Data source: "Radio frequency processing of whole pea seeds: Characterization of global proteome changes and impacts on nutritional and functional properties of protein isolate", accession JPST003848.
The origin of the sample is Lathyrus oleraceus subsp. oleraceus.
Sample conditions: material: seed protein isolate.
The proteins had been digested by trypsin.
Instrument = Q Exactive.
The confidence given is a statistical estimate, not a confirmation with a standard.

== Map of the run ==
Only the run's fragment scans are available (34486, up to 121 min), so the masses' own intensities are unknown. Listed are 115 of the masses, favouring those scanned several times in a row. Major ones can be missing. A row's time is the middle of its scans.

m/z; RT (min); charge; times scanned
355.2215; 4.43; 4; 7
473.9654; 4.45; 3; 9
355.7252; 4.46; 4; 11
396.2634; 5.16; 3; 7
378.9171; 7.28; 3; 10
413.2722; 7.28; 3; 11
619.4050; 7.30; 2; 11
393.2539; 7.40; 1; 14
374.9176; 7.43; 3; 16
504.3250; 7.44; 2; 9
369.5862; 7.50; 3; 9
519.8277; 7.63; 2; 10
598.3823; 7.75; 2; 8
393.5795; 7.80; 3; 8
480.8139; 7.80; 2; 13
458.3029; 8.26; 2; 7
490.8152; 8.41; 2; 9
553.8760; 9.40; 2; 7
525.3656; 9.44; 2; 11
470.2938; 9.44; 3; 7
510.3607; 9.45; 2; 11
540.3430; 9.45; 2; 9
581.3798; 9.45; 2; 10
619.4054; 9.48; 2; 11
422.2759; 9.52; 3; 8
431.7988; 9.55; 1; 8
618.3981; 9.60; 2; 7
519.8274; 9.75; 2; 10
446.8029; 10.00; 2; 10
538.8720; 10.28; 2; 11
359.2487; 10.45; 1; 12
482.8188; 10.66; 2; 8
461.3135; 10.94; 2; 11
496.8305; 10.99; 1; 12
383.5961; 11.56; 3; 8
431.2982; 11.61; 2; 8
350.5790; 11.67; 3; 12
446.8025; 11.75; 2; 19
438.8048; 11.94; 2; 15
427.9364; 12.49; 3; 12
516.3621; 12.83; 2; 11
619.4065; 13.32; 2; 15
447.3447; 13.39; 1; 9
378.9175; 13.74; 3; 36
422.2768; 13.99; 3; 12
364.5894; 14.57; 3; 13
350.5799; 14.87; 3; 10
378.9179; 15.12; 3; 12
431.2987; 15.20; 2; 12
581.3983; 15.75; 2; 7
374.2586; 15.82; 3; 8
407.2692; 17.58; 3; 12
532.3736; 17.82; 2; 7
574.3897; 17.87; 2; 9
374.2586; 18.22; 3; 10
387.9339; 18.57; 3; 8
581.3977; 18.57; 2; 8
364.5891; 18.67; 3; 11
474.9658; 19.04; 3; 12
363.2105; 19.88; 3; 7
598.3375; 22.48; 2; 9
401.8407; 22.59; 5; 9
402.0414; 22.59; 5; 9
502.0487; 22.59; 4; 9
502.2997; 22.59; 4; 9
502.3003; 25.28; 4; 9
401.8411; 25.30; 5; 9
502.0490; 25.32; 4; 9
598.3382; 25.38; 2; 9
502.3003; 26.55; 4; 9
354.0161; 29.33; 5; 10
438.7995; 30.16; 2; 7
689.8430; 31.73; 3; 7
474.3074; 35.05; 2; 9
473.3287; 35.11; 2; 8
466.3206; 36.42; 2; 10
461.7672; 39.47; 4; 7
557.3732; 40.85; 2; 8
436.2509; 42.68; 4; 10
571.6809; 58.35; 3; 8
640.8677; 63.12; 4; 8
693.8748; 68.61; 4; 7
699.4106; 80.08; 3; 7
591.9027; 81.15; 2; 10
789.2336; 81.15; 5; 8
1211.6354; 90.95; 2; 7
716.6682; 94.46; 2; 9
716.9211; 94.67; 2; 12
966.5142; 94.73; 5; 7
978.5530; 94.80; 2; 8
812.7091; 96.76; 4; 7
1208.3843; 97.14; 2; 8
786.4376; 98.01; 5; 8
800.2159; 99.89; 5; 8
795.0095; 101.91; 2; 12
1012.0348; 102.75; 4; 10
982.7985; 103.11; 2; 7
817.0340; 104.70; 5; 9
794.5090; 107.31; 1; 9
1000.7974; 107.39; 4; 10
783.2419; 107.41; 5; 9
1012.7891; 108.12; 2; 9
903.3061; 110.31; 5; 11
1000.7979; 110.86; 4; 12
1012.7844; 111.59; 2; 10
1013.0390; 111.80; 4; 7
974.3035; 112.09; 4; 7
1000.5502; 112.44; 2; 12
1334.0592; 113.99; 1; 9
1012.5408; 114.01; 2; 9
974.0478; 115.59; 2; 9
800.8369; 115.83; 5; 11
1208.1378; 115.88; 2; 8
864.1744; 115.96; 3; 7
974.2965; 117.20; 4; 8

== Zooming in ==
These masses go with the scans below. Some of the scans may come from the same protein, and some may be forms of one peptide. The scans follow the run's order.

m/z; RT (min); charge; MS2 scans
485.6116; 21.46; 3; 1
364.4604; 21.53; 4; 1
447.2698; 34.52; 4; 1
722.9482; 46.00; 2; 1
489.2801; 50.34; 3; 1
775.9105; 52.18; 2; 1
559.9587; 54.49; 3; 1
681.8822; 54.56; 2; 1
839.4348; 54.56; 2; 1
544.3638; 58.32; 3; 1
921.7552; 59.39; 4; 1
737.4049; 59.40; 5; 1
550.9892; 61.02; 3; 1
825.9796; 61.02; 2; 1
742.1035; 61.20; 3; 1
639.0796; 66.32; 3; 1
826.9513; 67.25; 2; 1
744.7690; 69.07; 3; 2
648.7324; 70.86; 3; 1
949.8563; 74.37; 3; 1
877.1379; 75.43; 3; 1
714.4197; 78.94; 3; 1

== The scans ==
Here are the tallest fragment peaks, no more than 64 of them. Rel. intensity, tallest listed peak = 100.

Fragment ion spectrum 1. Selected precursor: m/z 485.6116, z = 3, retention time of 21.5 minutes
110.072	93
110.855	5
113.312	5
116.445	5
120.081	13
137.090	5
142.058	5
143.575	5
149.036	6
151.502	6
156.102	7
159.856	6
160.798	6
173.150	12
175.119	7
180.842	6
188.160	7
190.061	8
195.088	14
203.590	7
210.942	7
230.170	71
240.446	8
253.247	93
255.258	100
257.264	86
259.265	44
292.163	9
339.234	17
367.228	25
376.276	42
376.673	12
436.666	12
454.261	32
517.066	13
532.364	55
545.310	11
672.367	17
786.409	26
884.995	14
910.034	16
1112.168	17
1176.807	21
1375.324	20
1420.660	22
Candidate: (tmt)-HSFANHGVK(tmt)
How sure: 98%
Matched peaks: 376.276 is y1 +K(tmt), 532.364 is y3 +GV, 367.228 is b1 +(tmt)-H, 454.261 is b2 +S, 672.367 is b4 +FA, 786.409 is b5 +N, 292.163 is b3-H2O 2+, 339.234 is a1, 110.072 is imm(H), 120.081 is imm(F), 230.170 is cleaved tag

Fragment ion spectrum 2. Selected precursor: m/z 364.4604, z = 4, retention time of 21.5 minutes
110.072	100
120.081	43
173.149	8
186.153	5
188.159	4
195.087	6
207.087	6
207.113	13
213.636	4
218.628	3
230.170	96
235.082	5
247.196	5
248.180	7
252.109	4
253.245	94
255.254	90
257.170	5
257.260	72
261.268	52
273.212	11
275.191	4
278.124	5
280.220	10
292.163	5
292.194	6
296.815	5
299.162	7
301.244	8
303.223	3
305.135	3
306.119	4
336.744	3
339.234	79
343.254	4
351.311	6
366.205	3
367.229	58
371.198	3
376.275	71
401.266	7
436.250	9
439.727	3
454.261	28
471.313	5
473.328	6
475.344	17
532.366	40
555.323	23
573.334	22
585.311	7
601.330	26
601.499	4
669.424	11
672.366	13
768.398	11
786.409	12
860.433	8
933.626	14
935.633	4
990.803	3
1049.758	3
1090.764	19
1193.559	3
Same neutral mass as scan 1, at another charge and at about the same time. Shared peaks include scan 1's b1, b2, b4, b5, y1 and y3.
Candidate: (tmt)-HSFANHGVK(tmt)
How sure: 90%
Matched peaks: 376.275 is y1 +K(tmt), 475.344 is y2 +V, 532.366 is y3 +G, 669.424 is y4 +H, 367.229 is b1 +(tmt)-H, 454.261 is b2 +S, 601.330 is b3 +F, 672.366 is b4 +A, 786.409 is b5 +N, 436.250 is b2-H2O, 218.628 is b2-H2O 2+, 292.163 is b3-H2O 2+, 768.398 is b5-H2O, 339.234 is a1, 573.334 is a3, 195.087 is int. HG, 252.109 is int. NH, 110.072 is imm(H), 120.081 is imm(F), 230.170 is cleaved tag

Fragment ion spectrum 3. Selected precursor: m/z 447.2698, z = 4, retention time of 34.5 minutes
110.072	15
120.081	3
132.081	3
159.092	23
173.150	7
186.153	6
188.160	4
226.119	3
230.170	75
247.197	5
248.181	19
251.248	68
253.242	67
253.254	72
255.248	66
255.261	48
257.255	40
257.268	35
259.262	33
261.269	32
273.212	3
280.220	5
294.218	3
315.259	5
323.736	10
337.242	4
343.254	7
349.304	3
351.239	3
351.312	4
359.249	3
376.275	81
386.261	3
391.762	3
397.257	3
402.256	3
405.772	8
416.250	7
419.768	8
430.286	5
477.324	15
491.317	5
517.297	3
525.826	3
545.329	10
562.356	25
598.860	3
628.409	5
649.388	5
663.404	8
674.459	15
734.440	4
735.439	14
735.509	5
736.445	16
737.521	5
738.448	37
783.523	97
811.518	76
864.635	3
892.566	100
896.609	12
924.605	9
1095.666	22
Candidate: (tmt)-K(tmt)SHLGNEWK(tmt)
How sure: 99%
Matched peaks: 376.275 is y1 +K(tmt), 562.356 is y2 +W, 294.218 is b1 2+ +(tmt)-K(tmt), 674.459 is b2 +S, 811.518 is b3 +H, 924.605 is b4 +L, 491.317 is b5 2+ +G, 1095.666 is b6 +N, 359.249 is y1-NH3, 545.329 is y2-NH3, 397.257 is b3-H2O 2+, 783.523 is a3, 896.609 is a4, 110.072 is imm(H), 159.092 is imm(W), 230.170 is cleaved tag

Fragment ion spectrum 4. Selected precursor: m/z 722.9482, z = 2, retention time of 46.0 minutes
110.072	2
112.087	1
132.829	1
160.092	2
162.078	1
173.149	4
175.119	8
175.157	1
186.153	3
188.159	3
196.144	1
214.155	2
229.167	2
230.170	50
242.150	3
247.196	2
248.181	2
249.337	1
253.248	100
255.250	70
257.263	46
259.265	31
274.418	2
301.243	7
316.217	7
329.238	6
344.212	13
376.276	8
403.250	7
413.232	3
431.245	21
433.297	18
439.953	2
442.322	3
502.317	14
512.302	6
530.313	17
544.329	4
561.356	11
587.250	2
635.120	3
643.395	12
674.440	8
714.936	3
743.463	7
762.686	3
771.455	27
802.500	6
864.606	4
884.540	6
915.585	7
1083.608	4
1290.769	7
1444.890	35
Candidate: (tmt)-NSVLQIQGK(tmt)
How sure: 99%
Matched peaks: 376.276 is y1 +K(tmt), 433.297 is y2 +G, 561.356 is y3 +Q, 674.440 is y4 +I, 802.500 is y5 +Q, 915.585 is y6 +L, 344.212 is b1 +(tmt)-N, 431.245 is b2 +S, 530.313 is b3 +V, 643.395 is b4 +L, 771.455 is b5 +Q, 884.540 is b6 +I, 544.329 is y3-NH3, 413.232 is b2-H2O, 512.302 is b3-H2O, 316.217 is a1, 403.250 is a2, 502.317 is a3, 743.463 is a5, 1444.890 is precursor, 230.170 is cleaved tag

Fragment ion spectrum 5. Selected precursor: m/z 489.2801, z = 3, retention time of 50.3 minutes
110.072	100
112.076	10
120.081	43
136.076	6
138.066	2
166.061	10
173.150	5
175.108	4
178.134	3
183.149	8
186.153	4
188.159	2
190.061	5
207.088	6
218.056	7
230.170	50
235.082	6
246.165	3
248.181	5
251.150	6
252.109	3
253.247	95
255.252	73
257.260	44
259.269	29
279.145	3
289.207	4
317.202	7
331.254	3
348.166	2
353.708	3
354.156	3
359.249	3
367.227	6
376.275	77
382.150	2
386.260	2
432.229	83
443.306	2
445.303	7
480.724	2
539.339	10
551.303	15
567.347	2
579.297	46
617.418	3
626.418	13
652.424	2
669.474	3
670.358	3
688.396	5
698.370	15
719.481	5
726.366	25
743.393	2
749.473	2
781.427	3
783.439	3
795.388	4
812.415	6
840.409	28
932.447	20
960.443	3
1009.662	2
Candidate: (tmt)-SDFFNHLK(tmt)
How sure: 98%
Matched peaks: 376.275 is y1 +K(tmt), 626.418 is y3 +HL, 317.202 is b1 +(tmt)-S, 432.229 is b2 +D, 579.297 is b3 +F, 726.366 is b4 +F, 840.409 is b5 +N, 359.249 is y1-NH3, 960.443 is b6-NH3, 480.724 is b6-NH3 2+, 289.207 is a1, 551.303 is a3, 698.370 is a4, 812.415 is a5, 251.150 is int. HL, 252.109 is int. NH, 110.072 is imm(H), 120.081 is imm(F), 230.170 is cleaved tag

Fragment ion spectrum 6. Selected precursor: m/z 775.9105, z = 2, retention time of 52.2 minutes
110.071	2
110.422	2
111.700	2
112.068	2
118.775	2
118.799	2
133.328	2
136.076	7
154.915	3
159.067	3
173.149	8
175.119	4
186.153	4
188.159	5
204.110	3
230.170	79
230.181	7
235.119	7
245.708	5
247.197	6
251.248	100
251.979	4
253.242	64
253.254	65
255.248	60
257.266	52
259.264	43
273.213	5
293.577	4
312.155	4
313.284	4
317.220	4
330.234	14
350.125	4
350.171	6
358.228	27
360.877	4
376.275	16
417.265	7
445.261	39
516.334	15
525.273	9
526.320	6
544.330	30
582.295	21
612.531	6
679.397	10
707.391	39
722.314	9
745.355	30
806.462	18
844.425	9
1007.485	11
Candidate: [+229.1629]-QSVYVYGC[+45.9877]K[+229.1629]
How sure: 90%
Matched peaks: 376.275 is y1 +K[+229.1629], 525.273 is y2 +C[+45.9877], 582.295 is y3 +G, 745.355 is y4 +Y, 844.425 is y5 +V, 1007.485 is y6 +Y, 358.228 is b1 +[+229.1629]-Q, 445.261 is b2 +S, 544.330 is b3 +V, 707.391 is b4 +Y, 806.462 is b5 +V, 526.320 is b3-H2O, 330.234 is a1, 417.265 is a2, 516.334 is a3, 679.397 is a4, 350.171 is int. SVY, 136.076 is imm(Y), 230.170 is cleaved tag

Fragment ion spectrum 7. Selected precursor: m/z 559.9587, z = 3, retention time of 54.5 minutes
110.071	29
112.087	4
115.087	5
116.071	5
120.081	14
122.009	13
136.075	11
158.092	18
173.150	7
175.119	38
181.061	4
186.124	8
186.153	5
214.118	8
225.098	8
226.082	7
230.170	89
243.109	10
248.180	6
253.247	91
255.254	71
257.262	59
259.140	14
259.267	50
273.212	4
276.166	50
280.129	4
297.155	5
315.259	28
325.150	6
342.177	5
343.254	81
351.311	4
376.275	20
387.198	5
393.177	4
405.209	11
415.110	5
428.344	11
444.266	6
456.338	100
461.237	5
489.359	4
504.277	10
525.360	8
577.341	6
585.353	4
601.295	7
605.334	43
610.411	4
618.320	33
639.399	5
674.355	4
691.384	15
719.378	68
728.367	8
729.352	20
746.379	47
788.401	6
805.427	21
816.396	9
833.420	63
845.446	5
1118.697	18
Candidate: [+229.1629]-LLC[+45.9877]NNVQNVETR
How sure: 90%
Matched peaks: 175.119 is y1 +R, 276.166 is y2 +T, 405.209 is y3 +E, 504.277 is y4 +V, 618.320 is y5 +N, 746.379 is y6 +Q, 845.446 is y7 +V, 343.254 is b1 +[+229.1629]-L, 456.338 is b2 +L, 605.334 is b3 +C[+45.9877], 719.378 is b4 +N, 833.420 is b5 +N, 158.092 is y1-NH3, 259.140 is y2-NH3, 387.198 is y3-H2O, 601.295 is y5-NH3, 728.367 is y6-H2O, 729.352 is y6-NH3, 816.396 is b5-NH3, 315.259 is a1, 428.344 is a2, 577.341 is a3, 691.384 is a4, 805.427 is a5, 186.124 is int. NV-CO, 214.118 is int. NV, 243.109 is int. QN, 342.177 is int. NVQ, 112.087 is imm(R-NH3), 230.170 is cleaved tag

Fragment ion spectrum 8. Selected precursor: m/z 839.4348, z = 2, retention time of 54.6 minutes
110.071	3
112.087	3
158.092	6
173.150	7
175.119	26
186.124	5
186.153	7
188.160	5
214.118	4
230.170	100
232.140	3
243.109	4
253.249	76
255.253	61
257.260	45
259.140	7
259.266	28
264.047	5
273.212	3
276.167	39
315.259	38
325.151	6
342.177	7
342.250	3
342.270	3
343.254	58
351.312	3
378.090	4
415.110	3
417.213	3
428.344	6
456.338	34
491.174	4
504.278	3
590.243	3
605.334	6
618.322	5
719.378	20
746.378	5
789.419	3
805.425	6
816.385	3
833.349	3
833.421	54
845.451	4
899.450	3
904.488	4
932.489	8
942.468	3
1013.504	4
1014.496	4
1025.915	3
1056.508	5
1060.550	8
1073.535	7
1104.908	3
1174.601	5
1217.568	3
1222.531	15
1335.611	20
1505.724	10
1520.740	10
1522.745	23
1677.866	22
The same neutral mass as scan 7, in a different charge state and at about the same time. The peaks in common include scan 7's b4, b5, y1, y2, y4, y5, y6 and y7.
Candidate: [+229.1629]-LLC[+45.9877]NNVQNVETR
How sure: 90%
Matched peaks: 175.119 is y1 +R, 276.167 is y2 +T, 504.278 is y4 +VE, 618.322 is y5 +N, 746.378 is y6 +Q, 845.451 is y7 +V, 1073.535 is y9 +NN, 1222.531 is y10 +C[+45.9877], 1335.611 is y11 +L, 343.254 is b1 +[+229.1629]-L, 456.338 is b2 +L, 605.334 is b3 +C[+45.9877], 719.378 is b4 +N, 833.421 is b5 +N, 932.489 is b6 +V, 1060.550 is b7 +Q, 1174.601 is b8 +N, 158.092 is y1-NH3, 259.140 is y2-NH3, 942.468 is y8-NH3, 1056.508 is y9-NH3, 315.259 is a1, 428.344 is a2, 805.425 is a5, 904.488 is a6, 1677.866 is precursor, 186.124 is int. NV-CO, 214.118 is int. NV, 243.109 is int. QN, 264.047 is int. C[+45.9877]N, 342.177 is int. NVQ, 378.090 is int. C[+45.9877]NN, 491.174 is int. LC[+45.9877]NN, 112.087 is imm(R-NH3), 230.170 is cleaved tag

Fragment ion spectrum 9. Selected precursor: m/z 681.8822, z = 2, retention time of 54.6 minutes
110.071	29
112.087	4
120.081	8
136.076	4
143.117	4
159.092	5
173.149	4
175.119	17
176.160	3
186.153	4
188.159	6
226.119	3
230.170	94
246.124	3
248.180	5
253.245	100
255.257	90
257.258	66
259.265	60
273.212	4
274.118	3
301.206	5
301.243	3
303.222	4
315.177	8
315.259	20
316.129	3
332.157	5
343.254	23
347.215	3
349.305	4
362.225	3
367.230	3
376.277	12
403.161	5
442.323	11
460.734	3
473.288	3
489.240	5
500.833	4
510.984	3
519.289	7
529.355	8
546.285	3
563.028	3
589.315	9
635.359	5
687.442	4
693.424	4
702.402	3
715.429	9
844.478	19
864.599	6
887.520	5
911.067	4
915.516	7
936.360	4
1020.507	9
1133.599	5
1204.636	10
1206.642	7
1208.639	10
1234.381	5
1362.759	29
Candidate: (tmt)-LVSWEAVSSR
How sure: 99%
Matched peaks: 175.119 is y1 +R, 519.289 is y5, 1020.507 is y9, 343.254 is b1 +(tmt)-L, 442.323 is b2 +V, 529.355 is b3 +S, 715.429 is b4 +W, 844.478 is b5 +E, 915.516 is b6 +A, 332.157 is y3-NH3, 315.259 is a1, 687.442 is a4, 887.520 is a6, 1362.759 is precursor, 112.087 is imm(R-NH3), 159.092 is imm(W), 230.170 is cleaved tag

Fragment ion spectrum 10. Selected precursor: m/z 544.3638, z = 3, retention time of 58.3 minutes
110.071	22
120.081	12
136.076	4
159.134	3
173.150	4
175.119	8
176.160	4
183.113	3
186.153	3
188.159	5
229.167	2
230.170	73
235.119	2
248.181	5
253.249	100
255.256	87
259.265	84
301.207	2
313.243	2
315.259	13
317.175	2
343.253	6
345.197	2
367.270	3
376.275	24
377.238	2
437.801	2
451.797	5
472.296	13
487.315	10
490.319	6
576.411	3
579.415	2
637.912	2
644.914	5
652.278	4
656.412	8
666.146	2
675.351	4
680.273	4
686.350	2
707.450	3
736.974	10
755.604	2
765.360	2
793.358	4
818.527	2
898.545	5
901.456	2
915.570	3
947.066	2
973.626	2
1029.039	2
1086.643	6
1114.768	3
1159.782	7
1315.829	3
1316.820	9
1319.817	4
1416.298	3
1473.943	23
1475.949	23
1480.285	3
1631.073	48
Candidate: (tmt)-IEALLEK(tmt)K(tmt)
How sure: 70%
Matched peaks: 376.275 is y1 +K(tmt), 367.270 is y2 2+ +K(tmt), 1159.782 is y6, 644.914 is y7 2+ +E, 343.253 is b1 +(tmt)-I, 472.296 is b2 +E, 656.412 is b4 +AL, 898.545 is b6 +LE, 315.259 is a1, 1631.073 is precursor, 230.170 is cleaved tag

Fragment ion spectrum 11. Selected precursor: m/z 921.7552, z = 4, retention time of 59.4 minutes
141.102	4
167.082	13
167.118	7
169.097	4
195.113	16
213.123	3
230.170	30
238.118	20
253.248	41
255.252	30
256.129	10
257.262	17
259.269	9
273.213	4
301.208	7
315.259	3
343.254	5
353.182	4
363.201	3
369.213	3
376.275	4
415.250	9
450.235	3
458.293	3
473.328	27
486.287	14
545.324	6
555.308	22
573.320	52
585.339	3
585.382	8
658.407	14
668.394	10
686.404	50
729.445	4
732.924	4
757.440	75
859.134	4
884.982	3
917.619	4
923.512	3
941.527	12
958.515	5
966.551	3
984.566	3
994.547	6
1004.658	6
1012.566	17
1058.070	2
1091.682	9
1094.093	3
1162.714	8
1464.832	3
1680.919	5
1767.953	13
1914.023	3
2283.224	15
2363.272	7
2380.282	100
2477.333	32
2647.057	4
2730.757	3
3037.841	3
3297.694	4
Candidate: (tmt)-ANASIAPSAPPPPPASLFSSESSQASSSK(tmt)PK(tmt) as its M+1 isotope
How sure: 99%
Matched peaks: 376.275 is y1 +K(tmt), 473.328 is y2 +P, 917.619 is y4 +SK(tmt), 1004.658 is y5 +S, 1091.682 is y6 +S, 1162.714 is y7 +A, 1464.832 is y10 +SSQ, 732.924 is y10 2+, 1680.919 is y12 +SE, 1767.953 is y13 +S, 1058.070 is y16 2+ +SLF, 2283.224 is y18 +PA, 2380.282 is y19 +P, 2477.333 is y20 +P, 301.208 is b1 +(tmt)-A, 415.250 is b2 +N, 486.287 is b3 +A, 573.320 is b4 +S, 686.404 is b5 +I, 757.440 is b6 +A, 941.527 is b8 +PS, 1012.566 is b9 +A, 555.308 is b4-H2O, 668.394 is b5-H2O, 923.512 is b8-H2O, 994.547 is b9-H2O, 273.213 is a1, 458.293 is a3, 545.324 is a4, 658.407 is a5, 729.445 is a6, 984.566 is a9, 141.102 is int. AP-CO, 167.118 is int. PP-CO, 169.097 is int. AP, 195.113 is int. PP, 238.118 is int. APS-H2O, 256.129 is int. APS, 353.182 is int. PSAP, 363.201 is int. APPP, 369.213 is int. SIAP, 450.235 is int. PSAPP, 230.170 is cleaved tag

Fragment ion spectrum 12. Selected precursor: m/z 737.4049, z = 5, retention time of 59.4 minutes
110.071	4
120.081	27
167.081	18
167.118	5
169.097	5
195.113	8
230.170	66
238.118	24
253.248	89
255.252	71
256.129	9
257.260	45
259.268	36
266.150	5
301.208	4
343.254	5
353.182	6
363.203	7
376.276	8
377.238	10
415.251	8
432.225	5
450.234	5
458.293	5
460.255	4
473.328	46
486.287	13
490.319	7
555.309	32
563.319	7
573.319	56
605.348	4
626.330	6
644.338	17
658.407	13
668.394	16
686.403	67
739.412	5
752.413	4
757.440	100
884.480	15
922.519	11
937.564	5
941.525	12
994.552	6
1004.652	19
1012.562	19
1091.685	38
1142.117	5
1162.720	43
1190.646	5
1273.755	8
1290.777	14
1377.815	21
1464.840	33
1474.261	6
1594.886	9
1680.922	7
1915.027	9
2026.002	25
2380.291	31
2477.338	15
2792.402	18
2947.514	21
Candidate: (tmt)-ANASIAPSAPPPPPASLFSSESSQASSSK(tmt)PK(tmt)
How sure: 99%
Matched peaks: 376.276 is y1 +K(tmt), 473.328 is y2 +P, 1004.652 is y5 +SSK(tmt), 1091.685 is y6 +S, 1162.720 is y7 +A, 1290.777 is y8 +Q, 1377.815 is y9 +S, 1464.840 is y10 +S, 1680.922 is y12 +SE, 884.480 is y13 2+ +S, 1915.027 is y14 +F, 1142.117 is y18 2+, 2380.291 is y19 +P, 1190.646 is y19 2+, 2477.338 is y20 +P, 301.208 is b1 +(tmt)-A, 415.251 is b2 +N, 486.287 is b3 +A, 573.319 is b4 +S, 686.403 is b5 +I, 757.440 is b6 +A, 941.525 is b8 +PS, 1012.562 is b9 +A, 1273.755 is y8-NH3, 555.309 is b4-H2O, 668.394 is b5-H2O, 994.552 is b9-H2O, 458.293 is a3, 658.407 is a5, 167.118 is int. PP-CO, 169.097 is int. AP, 195.113 is int. PP, 238.118 is int. APS-H2O, 256.129 is int. APS, 266.150 is int. APP, 353.182 is int. PSAP, 363.203 is int. APPP, 450.234 is int. PSAPP, 460.255 is int. PPPPA, 563.319 is int. PPPASL, 120.081 is imm(F), 230.170 is cleaved tag

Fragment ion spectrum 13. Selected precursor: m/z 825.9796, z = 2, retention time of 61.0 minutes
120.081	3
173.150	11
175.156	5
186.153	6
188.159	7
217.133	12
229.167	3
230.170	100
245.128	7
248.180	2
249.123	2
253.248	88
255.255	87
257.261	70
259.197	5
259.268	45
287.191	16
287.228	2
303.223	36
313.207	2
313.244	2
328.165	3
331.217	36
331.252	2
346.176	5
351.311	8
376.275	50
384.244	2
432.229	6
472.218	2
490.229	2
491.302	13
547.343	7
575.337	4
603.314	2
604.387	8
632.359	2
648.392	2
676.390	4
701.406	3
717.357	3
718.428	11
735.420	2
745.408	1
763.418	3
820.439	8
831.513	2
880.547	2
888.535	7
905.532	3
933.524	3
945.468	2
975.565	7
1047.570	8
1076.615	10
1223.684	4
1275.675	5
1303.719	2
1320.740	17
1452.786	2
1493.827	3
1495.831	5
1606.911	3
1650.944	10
Candidate: (tmt)-TPFTSGLNLDK(tmt)
How sure: 99%
Matched peaks: 376.275 is y1 +K(tmt), 491.302 is y2 +D, 604.387 is y3 +L, 718.428 is y4 +N, 831.513 is y5 +L, 888.535 is y6 +G, 975.565 is y7 +S, 1076.615 is y8 +T, 1223.684 is y9 +F, 1320.740 is y10 +P, 331.217 is b1 +(tmt)-T, 575.337 is b3 +PF, 676.390 is b4 +T, 763.418 is b5 +S, 820.439 is b6 +G, 933.524 is b7 +L, 1047.570 is b8 +N, 1275.675 is b10 +LD, 701.406 is y4-NH3, 1303.719 is y10-NH3, 745.408 is b5-H2O, 303.223 is a1, 547.343 is a3, 648.392 is a4, 735.420 is a5, 905.532 is a7, 1650.944 is precursor, 328.165 is int. PFT-H2O, 346.176 is int. PFT, 490.229 is int. PFTSG, 603.314 is int. PFTSGL, 120.081 is imm(F), 230.170 is cleaved tag

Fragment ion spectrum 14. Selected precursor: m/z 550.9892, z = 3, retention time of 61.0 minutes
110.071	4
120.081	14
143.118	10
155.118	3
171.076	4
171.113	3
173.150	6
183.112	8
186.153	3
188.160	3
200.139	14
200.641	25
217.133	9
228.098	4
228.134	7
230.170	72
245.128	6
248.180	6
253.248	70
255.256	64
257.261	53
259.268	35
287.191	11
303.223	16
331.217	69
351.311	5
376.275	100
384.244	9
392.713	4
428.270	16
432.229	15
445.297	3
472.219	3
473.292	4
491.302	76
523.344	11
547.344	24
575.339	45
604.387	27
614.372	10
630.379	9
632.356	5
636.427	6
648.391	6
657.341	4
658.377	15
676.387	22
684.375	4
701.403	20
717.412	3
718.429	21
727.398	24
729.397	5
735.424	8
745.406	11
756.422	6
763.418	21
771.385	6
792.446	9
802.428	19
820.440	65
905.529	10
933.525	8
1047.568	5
Same neutral mass as scan 13, at another charge and at about the same time. The peaks in common include scan 13's b5, b6, b7, b8, y1, y2, y3 and y4.
Candidate: (tmt)-TPFTSGLNLDK(tmt)
How sure: 99%
Matched peaks: 376.275 is y1 +K(tmt), 491.302 is y2 +D, 604.387 is y3 +L, 718.429 is y4 +N, 331.217 is b1 +(tmt)-T, 428.270 is b2 +P, 575.339 is b3 +F, 676.387 is b4 +T, 763.418 is b5 +S, 820.440 is b6 +G, 933.525 is b7 +L, 1047.568 is b8 +N, 473.292 is y2-H2O, 701.403 is y4-NH3, 658.377 is b4-H2O, 745.406 is b5-H2O, 802.428 is b6-H2O, 303.223 is a1, 547.344 is a3, 648.391 is a4, 735.424 is a5, 792.446 is a6, 905.529 is a7, 143.118 is int. GL-CO, 171.113 is int. GL, 200.139 is int. LN-CO, 217.133 is int. PF-CO, 228.134 is int. LN, 245.128 is int. PF, 120.081 is imm(F), 230.170 is cleaved tag

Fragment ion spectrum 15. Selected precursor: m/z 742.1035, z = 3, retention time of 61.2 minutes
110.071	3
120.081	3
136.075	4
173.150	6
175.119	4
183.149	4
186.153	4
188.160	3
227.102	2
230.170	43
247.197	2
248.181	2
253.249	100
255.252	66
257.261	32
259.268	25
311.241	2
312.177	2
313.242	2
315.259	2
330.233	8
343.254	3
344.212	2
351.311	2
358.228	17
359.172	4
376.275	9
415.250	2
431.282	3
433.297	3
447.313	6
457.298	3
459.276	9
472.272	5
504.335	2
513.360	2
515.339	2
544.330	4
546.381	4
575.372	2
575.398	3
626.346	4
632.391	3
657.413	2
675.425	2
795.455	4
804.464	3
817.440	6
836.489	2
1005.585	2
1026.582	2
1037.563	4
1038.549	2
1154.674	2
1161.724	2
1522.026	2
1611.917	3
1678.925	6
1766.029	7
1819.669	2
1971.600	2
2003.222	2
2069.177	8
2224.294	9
Candidate: (tmt)-QTPFNVFK(tmt)EEVAK(tmt)
How sure: 99%
Matched peaks: 376.275 is y1 +K(tmt), 447.313 is y2 +A, 546.381 is y3 +V, 675.425 is y4 +E, 804.464 is y5 +E, 1161.724 is y6 +K(tmt), 1766.029 is y11, 358.228 is b1 +(tmt)-Q, 459.276 is b2 +T, 817.440 is b5 +PFN, 1678.925 is b10, 657.413 is y4-H2O, 330.233 is a1, 431.282 is a2, 2224.294 is precursor, 120.081 is imm(F), 230.170 is cleaved tag

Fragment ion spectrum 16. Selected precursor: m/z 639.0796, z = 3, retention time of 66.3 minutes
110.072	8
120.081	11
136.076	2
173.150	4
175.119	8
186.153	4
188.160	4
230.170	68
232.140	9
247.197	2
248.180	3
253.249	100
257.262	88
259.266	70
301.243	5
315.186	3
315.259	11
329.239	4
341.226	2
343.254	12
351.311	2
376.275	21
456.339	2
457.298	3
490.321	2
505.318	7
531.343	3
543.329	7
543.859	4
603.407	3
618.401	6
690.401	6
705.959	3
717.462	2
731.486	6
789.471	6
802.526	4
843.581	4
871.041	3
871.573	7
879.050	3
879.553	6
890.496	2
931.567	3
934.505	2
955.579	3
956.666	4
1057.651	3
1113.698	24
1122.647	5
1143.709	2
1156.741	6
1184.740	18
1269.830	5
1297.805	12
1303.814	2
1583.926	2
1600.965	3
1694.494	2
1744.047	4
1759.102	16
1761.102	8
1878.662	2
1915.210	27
Candidate: (tmt)-LNGK(tmt)IEALLEK(tmt)
How sure: 99%
Matched peaks: 376.275 is y1 +K(tmt), 505.318 is y2 +E, 618.401 is y3 +L, 731.486 is y4 +L, 802.526 is y5 +A, 931.567 is y6 +E, 343.254 is b1 +(tmt)-L, 457.298 is b2 +N, 871.573 is b4 +GK(tmt), 1113.698 is b6 +IE, 1184.740 is b7 +A, 705.959 is b9 2+ +LL, 315.259 is a1, 843.581 is a4, 1156.741 is a7, 1915.210 is precursor, 230.170 is cleaved tag

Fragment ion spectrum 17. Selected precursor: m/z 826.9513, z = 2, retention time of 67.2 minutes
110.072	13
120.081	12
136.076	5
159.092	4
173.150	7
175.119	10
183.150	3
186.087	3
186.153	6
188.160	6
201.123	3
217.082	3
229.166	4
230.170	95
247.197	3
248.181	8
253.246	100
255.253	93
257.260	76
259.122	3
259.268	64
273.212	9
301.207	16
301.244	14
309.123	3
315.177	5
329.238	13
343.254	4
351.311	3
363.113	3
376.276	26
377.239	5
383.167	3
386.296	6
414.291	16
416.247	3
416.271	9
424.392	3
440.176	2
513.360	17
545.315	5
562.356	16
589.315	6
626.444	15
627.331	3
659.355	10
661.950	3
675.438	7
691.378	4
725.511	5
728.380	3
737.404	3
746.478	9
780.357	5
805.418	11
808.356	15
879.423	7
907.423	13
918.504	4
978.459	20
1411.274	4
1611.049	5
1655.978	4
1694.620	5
Candidate: [+229.1629]-VSENC[+45.9877]VAIWK[+229.1629]
How sure: 90%
Matched peaks: 376.276 is y1 +K[+229.1629], 562.356 is y2 +W, 675.438 is y3 +I, 746.478 is y4 +A, 329.238 is b1 +[+229.1629]-V, 416.271 is b2 +S, 545.315 is b3 +E, 659.355 is b4 +N, 808.356 is b5 +C[+45.9877], 907.423 is b6 +V, 978.459 is b7 +A, 301.244 is a1, 780.357 is a5, 879.423 is a6, 159.092 is imm(W), 230.170 is cleaved tag

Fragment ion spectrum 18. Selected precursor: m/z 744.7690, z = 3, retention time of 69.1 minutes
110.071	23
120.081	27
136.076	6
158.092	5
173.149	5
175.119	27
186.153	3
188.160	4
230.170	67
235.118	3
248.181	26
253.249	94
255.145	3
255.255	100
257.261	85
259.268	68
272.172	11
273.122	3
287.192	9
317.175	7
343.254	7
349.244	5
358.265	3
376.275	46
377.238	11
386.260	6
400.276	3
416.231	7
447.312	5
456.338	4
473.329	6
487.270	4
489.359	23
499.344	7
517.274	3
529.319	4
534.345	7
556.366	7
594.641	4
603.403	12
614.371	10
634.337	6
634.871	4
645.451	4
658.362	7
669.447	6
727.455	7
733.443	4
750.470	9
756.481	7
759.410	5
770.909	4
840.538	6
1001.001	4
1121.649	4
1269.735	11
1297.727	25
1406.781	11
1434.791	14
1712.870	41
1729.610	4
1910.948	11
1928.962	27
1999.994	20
Candidate: (tmt)-LGVDILVM(ox)GSHGYGVIK(tmt)
How sure: 99%
Matched peaks: 376.275 is y1 +K(tmt), 489.359 is y2 +I, 645.451 is y4 +GV, 343.254 is b1 +(tmt)-L, 400.276 is b2 +G, 499.344 is b3 +V, 614.371 is b4 +D, 727.455 is b5 +I, 840.538 is b6 +L, 358.265 is y1-H2O, 110.071 is imm(H), 136.076 is imm(Y), 230.170 is cleaved tag

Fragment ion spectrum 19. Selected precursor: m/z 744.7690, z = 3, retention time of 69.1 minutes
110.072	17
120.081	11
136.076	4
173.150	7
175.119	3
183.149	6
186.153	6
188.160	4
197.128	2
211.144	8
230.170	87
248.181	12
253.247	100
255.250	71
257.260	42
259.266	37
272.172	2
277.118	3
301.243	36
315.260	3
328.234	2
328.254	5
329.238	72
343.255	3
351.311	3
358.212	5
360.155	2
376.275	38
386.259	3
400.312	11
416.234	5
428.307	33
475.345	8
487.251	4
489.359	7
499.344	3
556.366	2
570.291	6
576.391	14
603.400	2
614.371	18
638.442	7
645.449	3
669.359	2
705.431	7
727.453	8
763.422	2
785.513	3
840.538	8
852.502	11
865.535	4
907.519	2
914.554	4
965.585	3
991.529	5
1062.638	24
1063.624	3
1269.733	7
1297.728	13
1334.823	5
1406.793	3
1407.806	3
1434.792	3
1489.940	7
The same precursor as scan 18 and at about the same time. Recurring here: scan 18's b1, b3, b4, b5, b6, y1, y2 and y4.
Candidate: (tmt)-LGVDILVM(ox)GSHGYGVIK(tmt)
How sure: 90%
Matched peaks: 376.275 is y1 +K(tmt), 489.359 is y2 +I, 645.449 is y4 +GV, 865.535 is y6 +GY, 343.255 is b1 +(tmt)-L, 499.344 is b3 +GV, 614.371 is b4 +D, 727.453 is b5 +I, 840.538 is b6 +L, 315.260 is a1, 110.072 is imm(H), 136.076 is imm(Y), 230.170 is cleaved tag
Looks chimeric with: (tmt)-VVPLFETVK(tmt) (2+, m/z 745.48): 428.307 is b2, 475.345 is y2, 576.391 is y3, 638.442 is b4, 705.431 is y4, 785.513 is b5, 852.502 is y5, 914.554 is b6, 965.585 is y6, 1062.638 is y7

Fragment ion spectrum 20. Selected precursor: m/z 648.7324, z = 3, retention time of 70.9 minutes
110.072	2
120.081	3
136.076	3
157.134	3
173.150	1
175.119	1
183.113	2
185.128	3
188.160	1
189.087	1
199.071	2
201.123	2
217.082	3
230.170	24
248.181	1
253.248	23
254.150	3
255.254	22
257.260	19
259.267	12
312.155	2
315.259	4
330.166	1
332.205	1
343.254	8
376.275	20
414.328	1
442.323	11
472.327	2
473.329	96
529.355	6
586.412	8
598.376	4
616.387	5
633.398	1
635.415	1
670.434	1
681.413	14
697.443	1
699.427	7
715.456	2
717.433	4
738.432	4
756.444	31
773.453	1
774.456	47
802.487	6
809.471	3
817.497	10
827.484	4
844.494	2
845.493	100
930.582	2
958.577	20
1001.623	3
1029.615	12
Candidate: (tmt)-IVSSTGALALSEIPK(tmt)
How sure: 99%
Matched peaks: 376.275 is y1 +K(tmt), 473.329 is y2 +P, 586.412 is y3 +I, 715.456 is y4 +E, 802.487 is y5 +S, 343.254 is b1 +(tmt)-I, 442.323 is b2 +V, 529.355 is b3 +S, 616.387 is b4 +S, 717.433 is b5 +T, 774.456 is b6 +G, 845.493 is b7 +A, 958.577 is b8 +L, 1029.615 is b9 +A, 697.443 is y4-H2O, 598.376 is b4-H2O, 699.427 is b5-H2O, 756.444 is b6-H2O, 827.484 is b7-H2O, 315.259 is a1, 414.328 is a2, 817.497 is a7, 930.582 is a8, 1001.623 is a9, 157.134 is int. AL-CO, 183.113 is int. LS-H2O, 185.128 is int. AL, 189.087 is int. ST, 199.071 is int. SE-H2O, 201.123 is int. LS, 217.082 is int. SE, 312.155 is int. LSE-H2O, 330.166 is int. LSE, 230.170 is cleaved tag

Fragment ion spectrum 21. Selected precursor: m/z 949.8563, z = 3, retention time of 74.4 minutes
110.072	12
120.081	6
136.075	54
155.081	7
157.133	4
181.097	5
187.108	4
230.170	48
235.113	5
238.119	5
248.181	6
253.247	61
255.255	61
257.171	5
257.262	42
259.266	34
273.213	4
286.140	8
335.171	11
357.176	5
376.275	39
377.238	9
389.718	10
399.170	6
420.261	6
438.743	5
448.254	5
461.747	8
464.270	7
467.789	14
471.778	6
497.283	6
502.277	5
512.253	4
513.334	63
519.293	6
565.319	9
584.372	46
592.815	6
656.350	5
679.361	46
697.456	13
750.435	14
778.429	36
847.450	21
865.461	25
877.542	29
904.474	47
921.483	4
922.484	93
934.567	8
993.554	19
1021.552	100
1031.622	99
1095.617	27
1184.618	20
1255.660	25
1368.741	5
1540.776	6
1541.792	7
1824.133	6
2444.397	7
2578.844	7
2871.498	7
Candidate: (tmt)-FSTNVSGVYAIGDVIPGPM(ox)LAHK(tmt)
How sure: 98%
Matched peaks: 376.275 is y1 +K(tmt), 513.334 is y2 +H, 257.171 is y2 2+, 584.372 is y3 +A, 697.456 is y4 +L, 1095.617 is y8, 377.238 is b1 +(tmt)-F, 464.270 is b2 +S, 565.319 is b3 +T, 679.361 is b4 +N, 778.429 is b5 +V, 865.461 is b6 +S, 922.484 is b7 +G, 1021.552 is b8 +V, 1184.618 is b9 +Y, 1255.660 is b10 +A, 1368.741 is b11 +I, 1540.776 is b13 +GD, 877.542 is y6-CH4SO, 934.567 is y7-CH4SO, 1031.622 is y8-CH4SO, 847.450 is b6-H2O, 904.474 is b7-H2O, 750.435 is a5, 993.554 is a8, 155.081 is int. PG, 187.108 is int. VS, 286.140 is int. IGD, 357.176 is int. AIGD, 399.170 is int. PGPM(ox), 512.253 is int. PGPM(ox)L, 110.072 is imm(H), 120.081 is imm(F), 136.075 is imm(Y), 230.170 is cleaved tag, 1541.792 is b13 M+1

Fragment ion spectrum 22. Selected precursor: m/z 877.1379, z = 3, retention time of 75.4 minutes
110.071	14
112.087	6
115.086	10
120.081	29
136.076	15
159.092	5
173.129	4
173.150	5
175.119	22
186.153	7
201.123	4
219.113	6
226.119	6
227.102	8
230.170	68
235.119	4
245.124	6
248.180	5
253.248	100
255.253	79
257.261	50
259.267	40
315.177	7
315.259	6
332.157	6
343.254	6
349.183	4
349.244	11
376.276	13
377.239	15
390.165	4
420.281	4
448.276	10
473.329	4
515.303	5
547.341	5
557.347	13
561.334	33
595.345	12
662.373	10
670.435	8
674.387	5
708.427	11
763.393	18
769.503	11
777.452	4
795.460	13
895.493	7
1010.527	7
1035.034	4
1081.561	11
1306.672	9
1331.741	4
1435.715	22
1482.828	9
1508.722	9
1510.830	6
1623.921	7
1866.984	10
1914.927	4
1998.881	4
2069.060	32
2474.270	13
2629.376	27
Candidate: (tmt)-FAFLSLGRPEYLQDSDIVSSR
How sure: 99%
Matched peaks: 175.119 is y1 +R, 349.183 is y3 +SS, 561.334 is y5 +IV, 763.393 is y7 +SD, 1508.722 is y13, 377.239 is b1 +(tmt)-F, 448.276 is b2 +A, 595.345 is b3 +F, 708.427 is b4 +L, 795.460 is b5 +S, 674.387 is b10 2+, 1510.830 is b11 +Y, 1623.921 is b12 +L, 1866.984 is b14 +QD, 2069.060 is b16 +SD, 1035.034 is b16 2+, 245.124 is y2-NH3, 332.157 is y3-NH3, 777.452 is b5-H2O, 349.244 is a1, 420.281 is a2, 1482.828 is a11, 2629.376 is precursor, 390.165 is int. PEY, 112.087 is imm(R-NH3), 120.081 is imm(F), 136.076 is imm(Y), 230.170 is cleaved tag

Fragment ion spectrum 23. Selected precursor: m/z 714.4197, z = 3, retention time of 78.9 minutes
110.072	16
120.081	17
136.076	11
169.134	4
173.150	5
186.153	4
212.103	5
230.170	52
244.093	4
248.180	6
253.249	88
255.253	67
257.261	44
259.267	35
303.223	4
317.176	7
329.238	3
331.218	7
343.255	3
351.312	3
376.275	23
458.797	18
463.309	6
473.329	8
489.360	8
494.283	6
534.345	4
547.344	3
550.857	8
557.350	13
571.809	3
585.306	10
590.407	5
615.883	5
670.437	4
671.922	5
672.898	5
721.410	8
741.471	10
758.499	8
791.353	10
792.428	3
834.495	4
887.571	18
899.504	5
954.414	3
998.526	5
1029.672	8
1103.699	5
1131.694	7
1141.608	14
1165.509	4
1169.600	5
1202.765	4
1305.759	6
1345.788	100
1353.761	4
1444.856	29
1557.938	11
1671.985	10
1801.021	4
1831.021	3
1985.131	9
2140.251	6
Candidate: (tmt)-VHRSANMTVIWALGK(tmt)
How sure: 15%
Other possibilities: (tmt)-SVAETASYAGEK(tmt)IK(tmt), 10%
Matched peaks, taking the likeliest candidate: 376.275 is y1 +K(tmt), 458.797 is y6 2+, 329.238 is b1 +(tmt)-V, 110.072 is imm(H), 230.170 is cleaved tag

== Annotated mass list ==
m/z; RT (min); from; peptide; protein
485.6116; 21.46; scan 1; (tmt)-HSFANHGVK(tmt); LPD
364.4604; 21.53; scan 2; (tmt)-HSFANHGVK(tmt); LPD
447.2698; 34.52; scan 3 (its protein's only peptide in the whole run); (tmt)-K(tmt)SHLGNEWK(tmt); Ribosomal 40S subunit protein S23B (A0A9D5B0Y2) (rests on one peptide)
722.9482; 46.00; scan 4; (tmt)-NSVLQIQGK(tmt); Adenylyl cyclase-associated protein (A0A9D5A099)
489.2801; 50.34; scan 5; (tmt)-SDFFNHLK(tmt); Adenylyl cyclase-associated protein (A0A9D5A099)
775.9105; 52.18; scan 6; [+229.1629]-QSVYVYGC[+45.9877]K[+229.1629]; Adenylyl cyclase-associated protein (A0A9D5A099)
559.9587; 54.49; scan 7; [+229.1629]-LLC[+45.9877]NNVQNVETR; UspA domain-containing protein (A0A9D4WD51)
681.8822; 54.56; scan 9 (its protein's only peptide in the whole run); (tmt)-LVSWEAVSSR; superoxide dismutase (A0A9D5A6Q2) (rests on one peptide)
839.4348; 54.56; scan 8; [+229.1629]-LLC[+45.9877]NNVQNVETR; UspA domain-containing protein (A0A9D4WD51)
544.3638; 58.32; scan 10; (tmt)-IEALLEK(tmt)K(tmt) (uncertain); Uncharacterized protein (A0A9D4XWD7), if the peptide is right
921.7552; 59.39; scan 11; (tmt)-ANASIAPSAPPPPPASLFSSESSQASSSK(tmt)PK(tmt) as its M+1 isotope; Adenylyl cyclase-associated protein (A0A9D5A099)
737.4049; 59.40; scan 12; (tmt)-ANASIAPSAPPPPPASLFSSESSQASSSK(tmt)PK(tmt); Adenylyl cyclase-associated protein (A0A9D5A099)
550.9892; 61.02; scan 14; (tmt)-TPFTSGLNLDK(tmt); LPD
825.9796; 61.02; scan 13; (tmt)-TPFTSGLNLDK(tmt); LPD
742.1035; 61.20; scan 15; (tmt)-QTPFNVFK(tmt)EEVAK(tmt); ubiquitinyl hydrolase 1 (A0A9D4WSE1)
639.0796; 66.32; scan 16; (tmt)-LNGK(tmt)IEALLEK(tmt); Uncharacterized protein (A0A9D4XWD7)
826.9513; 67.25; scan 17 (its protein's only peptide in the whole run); [+229.1629]-VSENC[+45.9877]VAIWK[+229.1629]; Chalcone-flavonone isomerase family protein (A0A9D5ABK6) (rests on one peptide)
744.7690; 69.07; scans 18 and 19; (tmt)-LGVDILVM(ox)GSHGYGVIK(tmt); UspA domain-containing protein (A0A9D4WD51)
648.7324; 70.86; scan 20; (tmt)-IVSSTGALALSEIPK(tmt); LPD
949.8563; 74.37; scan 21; (tmt)-FSTNVSGVYAIGDVIPGPM(ox)LAHK(tmt); LPD
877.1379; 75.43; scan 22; (tmt)-FAFLSLGRPEYLQDSDIVSSR; ubiquitinyl hydrolase 1 (A0A9D4WSE1)
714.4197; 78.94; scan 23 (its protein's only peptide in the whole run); (tmt)-VHRSANMTVIWALGK(tmt) (only a guess); Uncharacterized protein (A0A9D5BPG5), if the peptide is right (rests on one peptide)

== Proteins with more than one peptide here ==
- Scans 1, 2, 13, 14, 20 and 21: 4 peptides of Dihydrolipoyl dehydrogenase, mitochondrial (LPD, P31023). These scans cover residues 99-107, 195-209, 309-319 and 336-358 of its 501 residues.
- Scans 4, 5, 6, 11 and 12: 4 peptides of Adenylyl cyclase-associated protein (KIW84_074285, A0A9D5A099). These scans cover residues 121-128, 222-252 and 341-358 of its 470 residues.
- Scans 7, 8, 18 and 19: 2 peptides of UspA domain-containing protein (KIW84_064127, A0A9D4WD51). These scans cover residues 88-99 and 116-132 of its 165 residues.
- Scans 15 and 22: 2 peptides of ubiquitinyl hydrolase 1 (KIW84_053216, A0A9D4WSE1). These scans cover residues 602-614 and 1054-1074 of its 1118 residues.